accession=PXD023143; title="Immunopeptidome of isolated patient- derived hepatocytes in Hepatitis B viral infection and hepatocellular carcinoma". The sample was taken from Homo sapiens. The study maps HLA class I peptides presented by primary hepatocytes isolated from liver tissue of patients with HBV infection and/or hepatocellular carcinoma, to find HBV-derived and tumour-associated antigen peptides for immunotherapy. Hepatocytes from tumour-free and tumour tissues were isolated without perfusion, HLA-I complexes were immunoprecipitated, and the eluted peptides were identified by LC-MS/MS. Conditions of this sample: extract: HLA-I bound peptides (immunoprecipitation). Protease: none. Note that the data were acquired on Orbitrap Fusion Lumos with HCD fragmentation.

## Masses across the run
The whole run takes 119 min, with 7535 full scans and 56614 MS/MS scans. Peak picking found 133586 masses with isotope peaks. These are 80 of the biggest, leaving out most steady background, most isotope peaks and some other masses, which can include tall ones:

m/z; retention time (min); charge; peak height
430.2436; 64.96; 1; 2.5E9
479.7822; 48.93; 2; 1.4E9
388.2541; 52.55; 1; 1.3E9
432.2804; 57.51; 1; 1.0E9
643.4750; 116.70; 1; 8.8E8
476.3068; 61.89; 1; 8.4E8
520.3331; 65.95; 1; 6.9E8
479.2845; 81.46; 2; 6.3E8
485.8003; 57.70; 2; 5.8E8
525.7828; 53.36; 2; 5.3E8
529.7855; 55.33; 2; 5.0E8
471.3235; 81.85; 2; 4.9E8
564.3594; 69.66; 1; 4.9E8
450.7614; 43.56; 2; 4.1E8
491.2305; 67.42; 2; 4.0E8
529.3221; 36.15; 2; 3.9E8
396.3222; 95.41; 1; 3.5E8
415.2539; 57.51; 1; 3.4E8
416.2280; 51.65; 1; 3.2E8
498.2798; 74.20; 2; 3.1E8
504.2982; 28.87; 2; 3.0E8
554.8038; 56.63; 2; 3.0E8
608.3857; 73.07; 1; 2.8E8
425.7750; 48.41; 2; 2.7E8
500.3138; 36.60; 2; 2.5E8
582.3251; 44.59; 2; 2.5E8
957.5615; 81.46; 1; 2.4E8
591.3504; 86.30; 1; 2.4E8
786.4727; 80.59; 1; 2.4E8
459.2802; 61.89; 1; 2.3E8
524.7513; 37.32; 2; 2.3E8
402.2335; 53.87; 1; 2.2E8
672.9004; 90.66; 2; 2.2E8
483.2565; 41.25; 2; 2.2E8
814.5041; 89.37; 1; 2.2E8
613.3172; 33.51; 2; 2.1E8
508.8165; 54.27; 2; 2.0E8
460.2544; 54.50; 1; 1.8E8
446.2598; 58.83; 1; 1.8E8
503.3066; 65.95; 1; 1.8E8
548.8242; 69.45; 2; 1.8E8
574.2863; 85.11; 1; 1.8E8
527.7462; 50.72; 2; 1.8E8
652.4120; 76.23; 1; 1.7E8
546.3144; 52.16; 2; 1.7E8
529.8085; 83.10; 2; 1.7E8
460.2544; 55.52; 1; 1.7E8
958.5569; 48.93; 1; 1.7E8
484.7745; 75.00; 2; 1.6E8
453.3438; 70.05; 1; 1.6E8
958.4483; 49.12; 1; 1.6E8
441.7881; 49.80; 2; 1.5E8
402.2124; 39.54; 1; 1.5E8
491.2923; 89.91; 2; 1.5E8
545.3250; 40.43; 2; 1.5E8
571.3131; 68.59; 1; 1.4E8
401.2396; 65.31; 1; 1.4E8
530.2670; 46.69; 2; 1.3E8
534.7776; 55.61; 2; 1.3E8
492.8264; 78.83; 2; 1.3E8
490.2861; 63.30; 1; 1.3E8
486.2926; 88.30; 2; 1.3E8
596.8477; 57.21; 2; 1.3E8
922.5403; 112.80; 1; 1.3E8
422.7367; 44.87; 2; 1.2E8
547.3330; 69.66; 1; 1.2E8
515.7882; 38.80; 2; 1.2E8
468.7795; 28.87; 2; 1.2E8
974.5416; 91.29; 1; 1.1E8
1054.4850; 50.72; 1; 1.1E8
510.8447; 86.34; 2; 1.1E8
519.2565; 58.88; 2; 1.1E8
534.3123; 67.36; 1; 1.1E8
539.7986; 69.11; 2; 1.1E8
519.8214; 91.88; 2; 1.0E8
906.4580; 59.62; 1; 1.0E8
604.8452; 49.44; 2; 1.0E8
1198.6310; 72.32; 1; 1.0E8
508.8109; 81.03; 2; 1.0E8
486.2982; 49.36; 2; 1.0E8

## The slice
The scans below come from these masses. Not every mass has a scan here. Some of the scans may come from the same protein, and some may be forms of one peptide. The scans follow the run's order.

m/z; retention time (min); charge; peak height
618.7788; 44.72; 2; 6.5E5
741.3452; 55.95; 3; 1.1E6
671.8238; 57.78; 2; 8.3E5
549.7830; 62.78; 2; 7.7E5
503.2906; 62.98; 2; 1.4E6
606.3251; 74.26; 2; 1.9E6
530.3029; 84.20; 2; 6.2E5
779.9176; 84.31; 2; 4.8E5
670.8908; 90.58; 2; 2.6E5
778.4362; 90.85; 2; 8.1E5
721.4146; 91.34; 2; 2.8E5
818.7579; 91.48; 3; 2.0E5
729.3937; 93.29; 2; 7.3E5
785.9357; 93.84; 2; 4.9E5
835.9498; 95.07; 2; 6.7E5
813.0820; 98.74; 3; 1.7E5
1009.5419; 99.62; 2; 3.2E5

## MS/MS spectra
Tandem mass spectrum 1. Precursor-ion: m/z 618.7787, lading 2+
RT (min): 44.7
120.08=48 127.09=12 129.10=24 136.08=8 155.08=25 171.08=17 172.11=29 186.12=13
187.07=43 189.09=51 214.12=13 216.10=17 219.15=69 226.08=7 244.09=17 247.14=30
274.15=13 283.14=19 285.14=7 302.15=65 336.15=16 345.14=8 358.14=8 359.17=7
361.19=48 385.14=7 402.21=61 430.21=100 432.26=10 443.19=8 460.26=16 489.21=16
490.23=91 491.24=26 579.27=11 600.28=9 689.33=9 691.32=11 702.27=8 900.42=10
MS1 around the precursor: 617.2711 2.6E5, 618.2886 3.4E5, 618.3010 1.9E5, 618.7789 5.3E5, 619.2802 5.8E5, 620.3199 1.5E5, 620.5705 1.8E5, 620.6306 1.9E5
Fragment ions:
120.08	imm. F
187.07	y2-H2O
219.15	a2
247.14	b2
345.14	int. DQT
358.14	int. NDQ
361.19	b3
432.26	a4
443.19	int. NVND
460.26	b4
689.33	b6
900.42	b8-H2O
Candidate: FVNVNDQTNEG (85%); or something unlisted (15%)

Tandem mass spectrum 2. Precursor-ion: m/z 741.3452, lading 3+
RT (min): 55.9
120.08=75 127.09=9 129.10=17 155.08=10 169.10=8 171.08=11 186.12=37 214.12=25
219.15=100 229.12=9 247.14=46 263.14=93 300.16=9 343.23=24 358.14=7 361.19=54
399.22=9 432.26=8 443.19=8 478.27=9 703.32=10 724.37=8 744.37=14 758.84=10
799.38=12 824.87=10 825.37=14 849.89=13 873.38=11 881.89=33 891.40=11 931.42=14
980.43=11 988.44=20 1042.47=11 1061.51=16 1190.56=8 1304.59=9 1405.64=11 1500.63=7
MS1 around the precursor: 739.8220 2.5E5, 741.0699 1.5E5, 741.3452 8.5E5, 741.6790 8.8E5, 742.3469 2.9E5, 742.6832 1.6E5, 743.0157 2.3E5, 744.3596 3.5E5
Fragment ions:
120.08	imm. F
186.12	int. VN-CO
214.12	int. VN
219.15	a2
247.14	b2
263.14	y2
300.16	int. EGI
358.14	int. NDQ
361.19	b3
443.19	int. NVND
478.27	y4
703.32	y12++
744.37	y6
758.84	y13-NH3++
799.38	b7-H2O
824.87	y14++
825.37	y14++ M+1
849.89	y15-CH4SO++
881.89	y15++
891.40	y7
931.42	y16++
988.44	y17++
1061.51	y9
1190.56	y10
1304.59	y11
1405.64	y12
Candidate: FVNVNDQTNEGIM[Oxidation]HESKPF (99%)

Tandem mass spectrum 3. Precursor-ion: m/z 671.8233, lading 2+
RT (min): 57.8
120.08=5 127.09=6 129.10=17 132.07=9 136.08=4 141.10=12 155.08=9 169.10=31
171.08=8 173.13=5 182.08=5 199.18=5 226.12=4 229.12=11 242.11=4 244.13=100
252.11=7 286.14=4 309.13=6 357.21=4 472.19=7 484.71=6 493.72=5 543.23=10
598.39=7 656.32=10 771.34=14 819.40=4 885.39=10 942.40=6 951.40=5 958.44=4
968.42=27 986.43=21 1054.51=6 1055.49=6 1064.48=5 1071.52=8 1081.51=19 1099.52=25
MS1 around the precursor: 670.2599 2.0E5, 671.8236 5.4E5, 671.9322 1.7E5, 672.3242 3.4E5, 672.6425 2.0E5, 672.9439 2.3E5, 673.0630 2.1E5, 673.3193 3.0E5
Fragment ions:
136.08	imm. Y
141.10	int. PA-CO
169.10	int. PA
226.12	y3-H2O
229.12	int. LD
244.13	y3
252.11	b2
309.13	b3
357.21	y4
472.19	b4
484.71	b9-H2O++
493.72	b9++
543.23	b5
656.32	b6
771.34	b7
885.39	b8
958.44	a9
968.42	b9-H2O
986.43	b9
1071.52	a10
1081.51	b10-H2O
1099.52	b10
Candidate: NHGYALDNTLPAG (99%)

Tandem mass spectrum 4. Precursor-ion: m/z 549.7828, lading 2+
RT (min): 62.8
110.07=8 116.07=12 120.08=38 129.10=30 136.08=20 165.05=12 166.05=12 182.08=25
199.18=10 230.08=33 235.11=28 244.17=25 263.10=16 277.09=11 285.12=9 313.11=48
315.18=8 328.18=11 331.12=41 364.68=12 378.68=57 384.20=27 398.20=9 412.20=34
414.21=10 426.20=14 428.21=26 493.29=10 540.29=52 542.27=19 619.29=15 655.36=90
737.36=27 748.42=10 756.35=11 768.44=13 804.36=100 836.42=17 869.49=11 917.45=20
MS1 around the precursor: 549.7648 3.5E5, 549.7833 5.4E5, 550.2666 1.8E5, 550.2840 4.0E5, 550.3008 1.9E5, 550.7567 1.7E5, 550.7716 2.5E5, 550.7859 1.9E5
Fragment ions:
116.07	y1
230.08	b2
244.17	y2
313.11	b3-H2O
328.18	y6++
331.12	b3
412.20	int. PAGW
426.20	b4-H2O
540.29	int. PAGWK
655.36	y6
768.44	y7
869.49	y8
Candidate: DNTLPAGWKP (95%)

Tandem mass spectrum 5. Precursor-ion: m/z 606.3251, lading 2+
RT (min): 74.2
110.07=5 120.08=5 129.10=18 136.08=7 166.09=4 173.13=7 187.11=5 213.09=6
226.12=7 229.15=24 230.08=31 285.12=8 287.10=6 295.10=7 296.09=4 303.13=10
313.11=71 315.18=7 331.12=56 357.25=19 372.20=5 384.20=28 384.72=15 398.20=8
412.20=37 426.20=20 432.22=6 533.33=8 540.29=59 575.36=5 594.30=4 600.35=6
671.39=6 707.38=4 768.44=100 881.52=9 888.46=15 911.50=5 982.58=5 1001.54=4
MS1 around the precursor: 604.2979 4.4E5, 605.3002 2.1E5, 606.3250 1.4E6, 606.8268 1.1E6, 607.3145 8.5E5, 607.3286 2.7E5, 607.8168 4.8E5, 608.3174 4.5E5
Relative to scan 4, this peptide measures about 113.08 Da heavier. Shared peaks include that scan's b2 and b3. Moved by the same mass, divided by the ion's charge: that scan's y1 to 229.15 (y2 here), y2 to 357.25 (y3 here), y6 to 768.44 (y7 here), y6++ to 384.72 (y7++ here), y7 to 881.52 (y8 here).
Fragment ions:
226.12	int. PAG
229.15	y2
230.08	b2
303.13	a3
313.11	b3-H2O
315.18	int. WK
331.12	b3
357.25	y3
372.20	int. GWK
384.72	y7++
412.20	int. PAGW
426.20	b4-H2O
540.29	y10-NH3++
600.35	y5
671.39	y6
768.44	y7
881.52	y8
982.58	y9
Candidate: DNTLPAGWKPL (99%)

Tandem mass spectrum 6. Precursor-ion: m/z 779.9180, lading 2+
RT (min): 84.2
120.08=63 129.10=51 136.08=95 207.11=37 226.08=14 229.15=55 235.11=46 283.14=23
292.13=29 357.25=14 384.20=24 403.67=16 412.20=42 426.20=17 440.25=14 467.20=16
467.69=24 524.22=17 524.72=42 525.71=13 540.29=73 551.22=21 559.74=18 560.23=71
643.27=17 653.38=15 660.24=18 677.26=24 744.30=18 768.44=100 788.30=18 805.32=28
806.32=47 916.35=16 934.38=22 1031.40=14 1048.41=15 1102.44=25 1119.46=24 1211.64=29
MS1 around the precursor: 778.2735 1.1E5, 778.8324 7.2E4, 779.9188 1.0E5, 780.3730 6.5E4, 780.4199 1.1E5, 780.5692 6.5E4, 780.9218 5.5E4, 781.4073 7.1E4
Against scan 5, this peptide measures about 347.19 Da heavier. Shared peaks include that scan's y2, y3 and y7.
Fragment ions:
136.08	imm. Y
207.11	a2
229.15	y2
235.11	b2
357.25	y3
412.20	int. PAGW
540.29	y10-NH3++
560.23	b5-NH3
768.44	y7
1211.64	y11
Candidate: YALDNTLPAGWKPL (90%)

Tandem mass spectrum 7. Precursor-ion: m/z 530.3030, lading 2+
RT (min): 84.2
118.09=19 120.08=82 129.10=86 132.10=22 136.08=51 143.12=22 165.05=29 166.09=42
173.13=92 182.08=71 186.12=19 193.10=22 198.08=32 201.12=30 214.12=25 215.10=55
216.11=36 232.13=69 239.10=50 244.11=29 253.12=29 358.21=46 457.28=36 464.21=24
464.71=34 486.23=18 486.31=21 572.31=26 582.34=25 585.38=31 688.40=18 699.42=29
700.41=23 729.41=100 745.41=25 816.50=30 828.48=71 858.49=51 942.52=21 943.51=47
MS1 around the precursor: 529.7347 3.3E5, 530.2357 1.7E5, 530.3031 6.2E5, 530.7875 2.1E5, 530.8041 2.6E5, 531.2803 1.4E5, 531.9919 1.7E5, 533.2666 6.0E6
Fragment ions:
118.09	y1
120.08	imm. F
214.12	y2-H2O
215.10	y2-NH3
216.11	a2
232.13	y2
244.11	b2
358.21	int. PLF
457.28	int. PLFV
486.31	int. KPLF
582.34	b5
688.40	y6
729.41	b6
816.50	y7
828.48	b7
942.52	b8
Candidate: GWKPLFVNV (99%)

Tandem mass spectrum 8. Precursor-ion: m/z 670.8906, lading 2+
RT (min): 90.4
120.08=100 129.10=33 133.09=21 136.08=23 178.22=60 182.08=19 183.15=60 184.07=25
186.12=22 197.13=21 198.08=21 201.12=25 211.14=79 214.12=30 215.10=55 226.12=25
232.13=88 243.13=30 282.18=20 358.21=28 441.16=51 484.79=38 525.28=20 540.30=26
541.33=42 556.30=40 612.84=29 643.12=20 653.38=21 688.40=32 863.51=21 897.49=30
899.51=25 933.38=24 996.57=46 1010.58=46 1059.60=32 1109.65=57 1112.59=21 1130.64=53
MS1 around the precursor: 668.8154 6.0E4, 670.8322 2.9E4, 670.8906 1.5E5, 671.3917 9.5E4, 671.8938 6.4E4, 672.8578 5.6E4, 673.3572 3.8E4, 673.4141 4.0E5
Relative to scan 7, this peptide measures about 281.18 Da heavier. Recurring here: that scan's y2 and y6. Shifted by that mass: that scan's b2 to 525.28 (b5 here), b5 to 863.51 (b8 here), b6 to 1010.58 (b9 here), b7 to 1109.65 (b10 here).
Fragment ions:
120.08	imm. F
183.15	a2
211.14	b2
214.12	y2-H2O
215.10	y2-NH3
226.12	int. PAG
232.13	y2
282.18	b3
358.21	int. PLF
525.28	b5
540.30	int. PAGWK
653.38	b6
688.40	y6
863.51	b8
1010.58	b9
1059.60	y9
1109.65	b10
1130.64	y10
Candidate: LPAGWKPLFVNV (99%)

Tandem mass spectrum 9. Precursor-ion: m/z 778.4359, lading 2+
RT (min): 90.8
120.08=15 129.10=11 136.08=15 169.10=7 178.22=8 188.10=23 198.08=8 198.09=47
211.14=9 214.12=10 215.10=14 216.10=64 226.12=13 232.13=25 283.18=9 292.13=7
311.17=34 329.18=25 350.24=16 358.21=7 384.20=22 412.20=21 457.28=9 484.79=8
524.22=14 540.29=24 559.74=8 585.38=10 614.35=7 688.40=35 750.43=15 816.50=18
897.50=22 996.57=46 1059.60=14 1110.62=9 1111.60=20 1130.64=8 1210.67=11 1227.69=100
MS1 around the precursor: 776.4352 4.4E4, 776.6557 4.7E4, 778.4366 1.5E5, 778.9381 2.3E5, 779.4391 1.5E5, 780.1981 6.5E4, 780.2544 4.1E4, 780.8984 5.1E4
Against scan 8, this peptide measures about 215.09 Da heavier. The peaks in common include that scan's y2, y6, y9 and y10.
Fragment ions:
120.08	imm. F
169.10	int. PA
188.10	a2
198.09	b2-H2O
211.14	int. LP
214.12	y2-H2O
215.10	y2-NH3
216.10	b2
226.12	int. PAG
232.13	y2
311.17	b3-H2O
329.18	b3
358.21	int. PLF
412.20	int. PAGW
457.28	int. PLFV
540.29	int. PAGWK
614.35	y11++
688.40	y6
816.50	y7
1059.60	y9
1130.64	y10
1210.67	y11-NH3
1227.69	y11
Candidate: NTLPAGWKPLFVNV (99%)

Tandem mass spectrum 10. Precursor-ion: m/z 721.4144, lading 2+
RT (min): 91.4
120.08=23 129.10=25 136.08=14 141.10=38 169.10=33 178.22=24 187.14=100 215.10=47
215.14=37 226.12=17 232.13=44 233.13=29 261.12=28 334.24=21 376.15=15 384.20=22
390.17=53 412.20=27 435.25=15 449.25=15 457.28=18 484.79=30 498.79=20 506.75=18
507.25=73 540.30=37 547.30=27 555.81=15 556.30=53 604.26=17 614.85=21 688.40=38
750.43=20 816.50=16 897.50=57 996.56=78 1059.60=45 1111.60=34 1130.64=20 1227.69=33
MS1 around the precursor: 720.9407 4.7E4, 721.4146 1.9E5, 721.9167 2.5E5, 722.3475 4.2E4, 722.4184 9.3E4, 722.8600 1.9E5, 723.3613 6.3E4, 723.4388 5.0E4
Against scan 8, the neutral mass is about 101.05 Da heavier. Recurring here: scan 8's y2, y6, y9 and y10.
Fragment ions:
120.08	imm. F
187.14	a2
215.10	y2-NH3
215.14	b2
226.12	int. PAG
232.13	y2
412.20	int. PAGW
457.28	int. PLFV
540.30	int. PAGWK
688.40	y6
816.50	y7
1059.60	y9
1130.64	y10
1227.69	y11
Candidate: TLPAGWKPLFVNV (99%)

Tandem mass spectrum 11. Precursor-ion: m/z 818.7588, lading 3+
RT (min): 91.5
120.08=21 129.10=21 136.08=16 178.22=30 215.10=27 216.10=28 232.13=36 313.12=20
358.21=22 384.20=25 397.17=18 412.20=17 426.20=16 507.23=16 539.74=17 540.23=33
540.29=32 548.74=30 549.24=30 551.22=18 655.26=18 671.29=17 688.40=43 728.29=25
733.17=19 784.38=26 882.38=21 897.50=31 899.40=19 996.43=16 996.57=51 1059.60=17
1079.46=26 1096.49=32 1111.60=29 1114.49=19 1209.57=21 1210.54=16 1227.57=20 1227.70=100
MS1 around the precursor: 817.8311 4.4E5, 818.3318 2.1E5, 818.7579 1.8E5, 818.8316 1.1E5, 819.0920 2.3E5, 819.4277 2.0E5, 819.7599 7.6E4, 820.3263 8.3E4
Compared with scan 9, this peptide measures about 898.40 Da heavier. The peaks in common include that scan's y2, y6, y9 and y11. Moved by the same mass: that scan's b2 to 1114.49 (b10 here), b3 to 1227.57 (b11 here).
Fragment ions:
120.08	imm. F
136.08	imm. Y
215.10	y2-NH3
216.10	int. NT
232.13	y2
358.21	int. PLF
412.20	int. PAGW
507.23	b9++
540.29	int. PAGWK
548.74	b10-H2O++
549.24	b10-H2O++ M+1
671.29	b6
688.40	y6
784.38	b7
882.38	b8-NH3
899.40	b8
1059.60	y9
1096.49	b10-H2O
1114.49	b10
1209.57	b11-H2O
1210.54	b11-NH3
1227.57	b11
1227.70	y11
Candidate: QNHGYALDNTLPAGWKPLFVNV (90%)

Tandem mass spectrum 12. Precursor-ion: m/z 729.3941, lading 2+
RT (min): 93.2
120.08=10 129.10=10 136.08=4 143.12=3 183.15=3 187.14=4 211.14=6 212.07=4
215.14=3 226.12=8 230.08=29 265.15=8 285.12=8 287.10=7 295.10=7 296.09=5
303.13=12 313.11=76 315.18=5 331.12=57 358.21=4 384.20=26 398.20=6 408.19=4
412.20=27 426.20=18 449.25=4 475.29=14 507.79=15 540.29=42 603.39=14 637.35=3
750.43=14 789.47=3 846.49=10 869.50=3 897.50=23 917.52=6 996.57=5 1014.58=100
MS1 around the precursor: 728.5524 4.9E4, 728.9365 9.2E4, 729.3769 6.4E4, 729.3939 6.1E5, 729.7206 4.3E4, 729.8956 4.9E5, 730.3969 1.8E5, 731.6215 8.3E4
Against scan 5, the neutral mass is about 246.14 Da heavier. Shared peaks include that scan's b2 and b3. Shifted by that mass: that scan's y2 to 475.29 (y4 here), y3 to 603.39 (y5 here), y5 to 846.49 (y7 here), y6 to 917.52 (y8 here), y7 to 1014.58 (y9 here).
Fragment ions:
120.08	imm. F
183.15	int. LP-CO
187.14	int. TL-CO
211.14	int. LP
212.07	b2-H2O
215.14	int. TL
226.12	int. PAG
230.08	b2
265.15	y2
303.13	a3
313.11	b3-H2O
315.18	int. WK
331.12	b3
358.21	int. PLF
412.20	int. PAGW
426.20	b4-H2O
475.29	y4
507.79	y9++
540.29	int. PAGWK
603.39	y5
637.35	int. PAGWKP
789.47	y6
846.49	y7
917.52	y8
1014.58	y9
Candidate: DNTLPAGWKPLFV (99%)

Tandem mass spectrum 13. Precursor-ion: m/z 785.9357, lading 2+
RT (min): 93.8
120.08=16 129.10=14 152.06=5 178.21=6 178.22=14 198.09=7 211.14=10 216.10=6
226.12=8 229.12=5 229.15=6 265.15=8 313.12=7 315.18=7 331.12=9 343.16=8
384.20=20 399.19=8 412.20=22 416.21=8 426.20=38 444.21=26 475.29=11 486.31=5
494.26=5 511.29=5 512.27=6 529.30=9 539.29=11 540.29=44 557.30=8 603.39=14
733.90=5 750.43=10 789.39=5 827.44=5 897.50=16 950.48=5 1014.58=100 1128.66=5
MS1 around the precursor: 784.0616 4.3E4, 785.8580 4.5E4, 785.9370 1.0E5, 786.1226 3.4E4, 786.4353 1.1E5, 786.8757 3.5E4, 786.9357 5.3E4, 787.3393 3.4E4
Against scan 12, the neutral mass is about 113.08 Da heavier. The peaks in common include scan 12's y2, y4, y5 and y9. Moved by the same mass: scan 12's b2 to 343.16 (b3 here), b3 to 444.21 (b4 here).
Fragment ions:
120.08	imm. F
198.09	int. NT-H2O
211.14	int. LP
216.10	int. NT
226.12	int. PAG
229.12	b2
265.15	y2
313.12	int. DNT-H2O
315.18	int. WK
331.12	int. DNT
343.16	b3
412.20	int. PAGW
416.21	a4
426.20	b4-H2O
444.21	b4
475.29	y4
486.31	int. KPLF
529.30	a5
539.29	b5-H2O
540.29	int. PAGWK
557.30	b5
603.39	y5
950.48	b9-H2O
1014.58	y9
Candidate: LDNTLPAGWKPLFV (99%)

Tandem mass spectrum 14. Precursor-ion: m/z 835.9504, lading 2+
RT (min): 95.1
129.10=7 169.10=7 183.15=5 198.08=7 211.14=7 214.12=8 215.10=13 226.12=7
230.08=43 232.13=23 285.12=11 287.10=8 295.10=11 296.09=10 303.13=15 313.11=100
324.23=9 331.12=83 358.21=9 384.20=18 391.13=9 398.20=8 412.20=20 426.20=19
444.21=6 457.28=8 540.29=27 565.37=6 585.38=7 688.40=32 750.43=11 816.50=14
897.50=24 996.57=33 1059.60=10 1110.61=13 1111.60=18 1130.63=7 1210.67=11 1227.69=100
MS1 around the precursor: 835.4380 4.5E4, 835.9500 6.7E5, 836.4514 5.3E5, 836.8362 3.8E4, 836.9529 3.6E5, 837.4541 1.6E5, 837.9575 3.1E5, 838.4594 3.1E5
Relative to scan 9, this peptide measures about 115.03 Da heavier. The peaks in common include that scan's y2, y6, y7, y9, y10 and y11. Moved by the same mass: that scan's b2 to 331.12 (b3 here), b3 to 444.21 (b4 here).
Fragment ions:
169.10	int. PA
183.15	int. LP-CO
211.14	int. LP
214.12	y2-H2O
215.10	y2-NH3
226.12	int. PAG
230.08	b2
232.13	y2
303.13	a3
313.11	b3-H2O
331.12	b3
358.21	int. PLF
412.20	int. PAGW
426.20	b4-H2O
444.21	b4
457.28	int. PLFV
540.29	int. PAGWK
688.40	y6
816.50	y7
1059.60	y9
1130.63	y10
1210.67	y11-NH3
1227.69	y11
Candidate: DNTLPAGWKPLFVNV (99%)

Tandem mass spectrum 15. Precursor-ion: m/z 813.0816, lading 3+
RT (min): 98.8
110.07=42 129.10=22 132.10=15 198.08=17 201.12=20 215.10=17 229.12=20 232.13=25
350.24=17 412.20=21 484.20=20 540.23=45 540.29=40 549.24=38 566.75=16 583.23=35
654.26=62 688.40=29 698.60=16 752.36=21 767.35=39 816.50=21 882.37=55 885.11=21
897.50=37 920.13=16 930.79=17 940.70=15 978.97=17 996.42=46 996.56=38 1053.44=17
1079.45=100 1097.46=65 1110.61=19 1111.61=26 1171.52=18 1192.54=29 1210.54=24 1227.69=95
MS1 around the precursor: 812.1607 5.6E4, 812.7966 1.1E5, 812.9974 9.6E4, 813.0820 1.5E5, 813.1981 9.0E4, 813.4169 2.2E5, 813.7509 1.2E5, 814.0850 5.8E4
Compared with scan 11, this peptide measures about 17.03 Da lighter. The peaks in common include scan 11's y2, y6 and y11. Moved by the same mass: scan 11's b6 to 654.26, b7 to 767.35, b8 to 882.37, b10 to 1097.46, b11 to 1210.54.
Fragment ions:
110.07	imm. H
201.12	int. LD-CO
215.10	y2-NH3
229.12	int. LD
232.13	y2
412.20	int. PAGW
540.23	b10-H2O++
540.29	int. PAGWK
549.24	b10++
583.23	b5
654.26	b6
688.40	y6
767.35	b7
816.50	y7
882.37	b8
996.42	b9
1079.45	b10-H2O
1097.46	b10
1192.54	b11-H2O
1210.54	b11
1227.69	y11
Candidate: [Gln->pyro-Glu]-QNHGYALDNTLPAGWKPLFVNV (90%)

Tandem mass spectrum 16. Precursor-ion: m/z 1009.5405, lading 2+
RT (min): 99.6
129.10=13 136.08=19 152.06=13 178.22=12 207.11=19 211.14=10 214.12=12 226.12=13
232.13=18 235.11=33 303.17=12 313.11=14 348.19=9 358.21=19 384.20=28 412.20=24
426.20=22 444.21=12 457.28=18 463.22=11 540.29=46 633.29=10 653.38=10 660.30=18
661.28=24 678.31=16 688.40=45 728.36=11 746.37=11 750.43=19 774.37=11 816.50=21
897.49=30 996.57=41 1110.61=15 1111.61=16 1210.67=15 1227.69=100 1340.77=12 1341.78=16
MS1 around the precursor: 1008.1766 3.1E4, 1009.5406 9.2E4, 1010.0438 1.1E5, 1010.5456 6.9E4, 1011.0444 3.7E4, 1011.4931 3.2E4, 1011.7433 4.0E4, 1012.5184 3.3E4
Compared with scan 14, this peptide measures about 347.18 Da heavier. Shared peaks include that scan's y2, y6, y7 and y11. Shifted by that mass: scan 14's b3 to 678.31 (b6 here).
Fragment ions:
136.08	imm. Y
207.11	a2
211.14	int. LP
214.12	y2-H2O
226.12	int. PAG
232.13	y2
235.11	b2
348.19	b3
358.21	int. PLF
412.20	int. PAGW
444.21	int. LDNT
457.28	int. PLFV
463.22	b4
540.29	int. PAGWK
660.30	b6-H2O
661.28	b6-NH3
678.31	b6
688.40	y6
774.37	b7-NH3
816.50	y7
1210.67	y11-NH3
1227.69	y11
1340.77	y12
1341.78	y12 M+1
Candidate: YALDNTLPAGWKPLFVNV (90%)

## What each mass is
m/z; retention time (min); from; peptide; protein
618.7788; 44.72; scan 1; FVNVNDQTNEG; CPS1
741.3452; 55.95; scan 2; FVNVNDQTNEGIM[Oxidation]HESKPF; CPS1
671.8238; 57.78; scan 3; NHGYALDNTLPAG; CPS1
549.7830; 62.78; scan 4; DNTLPAGWKP; CPS1
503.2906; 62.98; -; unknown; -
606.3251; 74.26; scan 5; DNTLPAGWKPL; CPS1
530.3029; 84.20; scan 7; GWKPLFVNV; CPS1
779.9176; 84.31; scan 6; YALDNTLPAGWKPL; CPS1
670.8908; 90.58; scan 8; LPAGWKPLFVNV; CPS1
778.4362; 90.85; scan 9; NTLPAGWKPLFVNV; CPS1
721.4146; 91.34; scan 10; TLPAGWKPLFVNV; CPS1
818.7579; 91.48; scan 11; QNHGYALDNTLPAGWKPLFVNV; CPS1
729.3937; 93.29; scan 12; DNTLPAGWKPLFV; CPS1
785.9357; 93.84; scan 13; LDNTLPAGWKPLFV; CPS1
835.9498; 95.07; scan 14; DNTLPAGWKPLFVNV; CPS1
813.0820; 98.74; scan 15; [Gln->pyro-Glu]-QNHGYALDNTLPAGWKPLFVNV; CPS1
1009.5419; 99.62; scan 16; YALDNTLPAGWKPLFVNV; CPS1

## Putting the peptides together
- Scans 1, 2, 3, 4, 5, 6, 7, 8, 9, 10, 11, 12, 13, 14, 15 and 16: 15 peptides of Carbamoyl-phosphate synthase [ammonia], mitochondrial (CPS1, P31327). These scans cover residues 335-371 of its 1500 residues.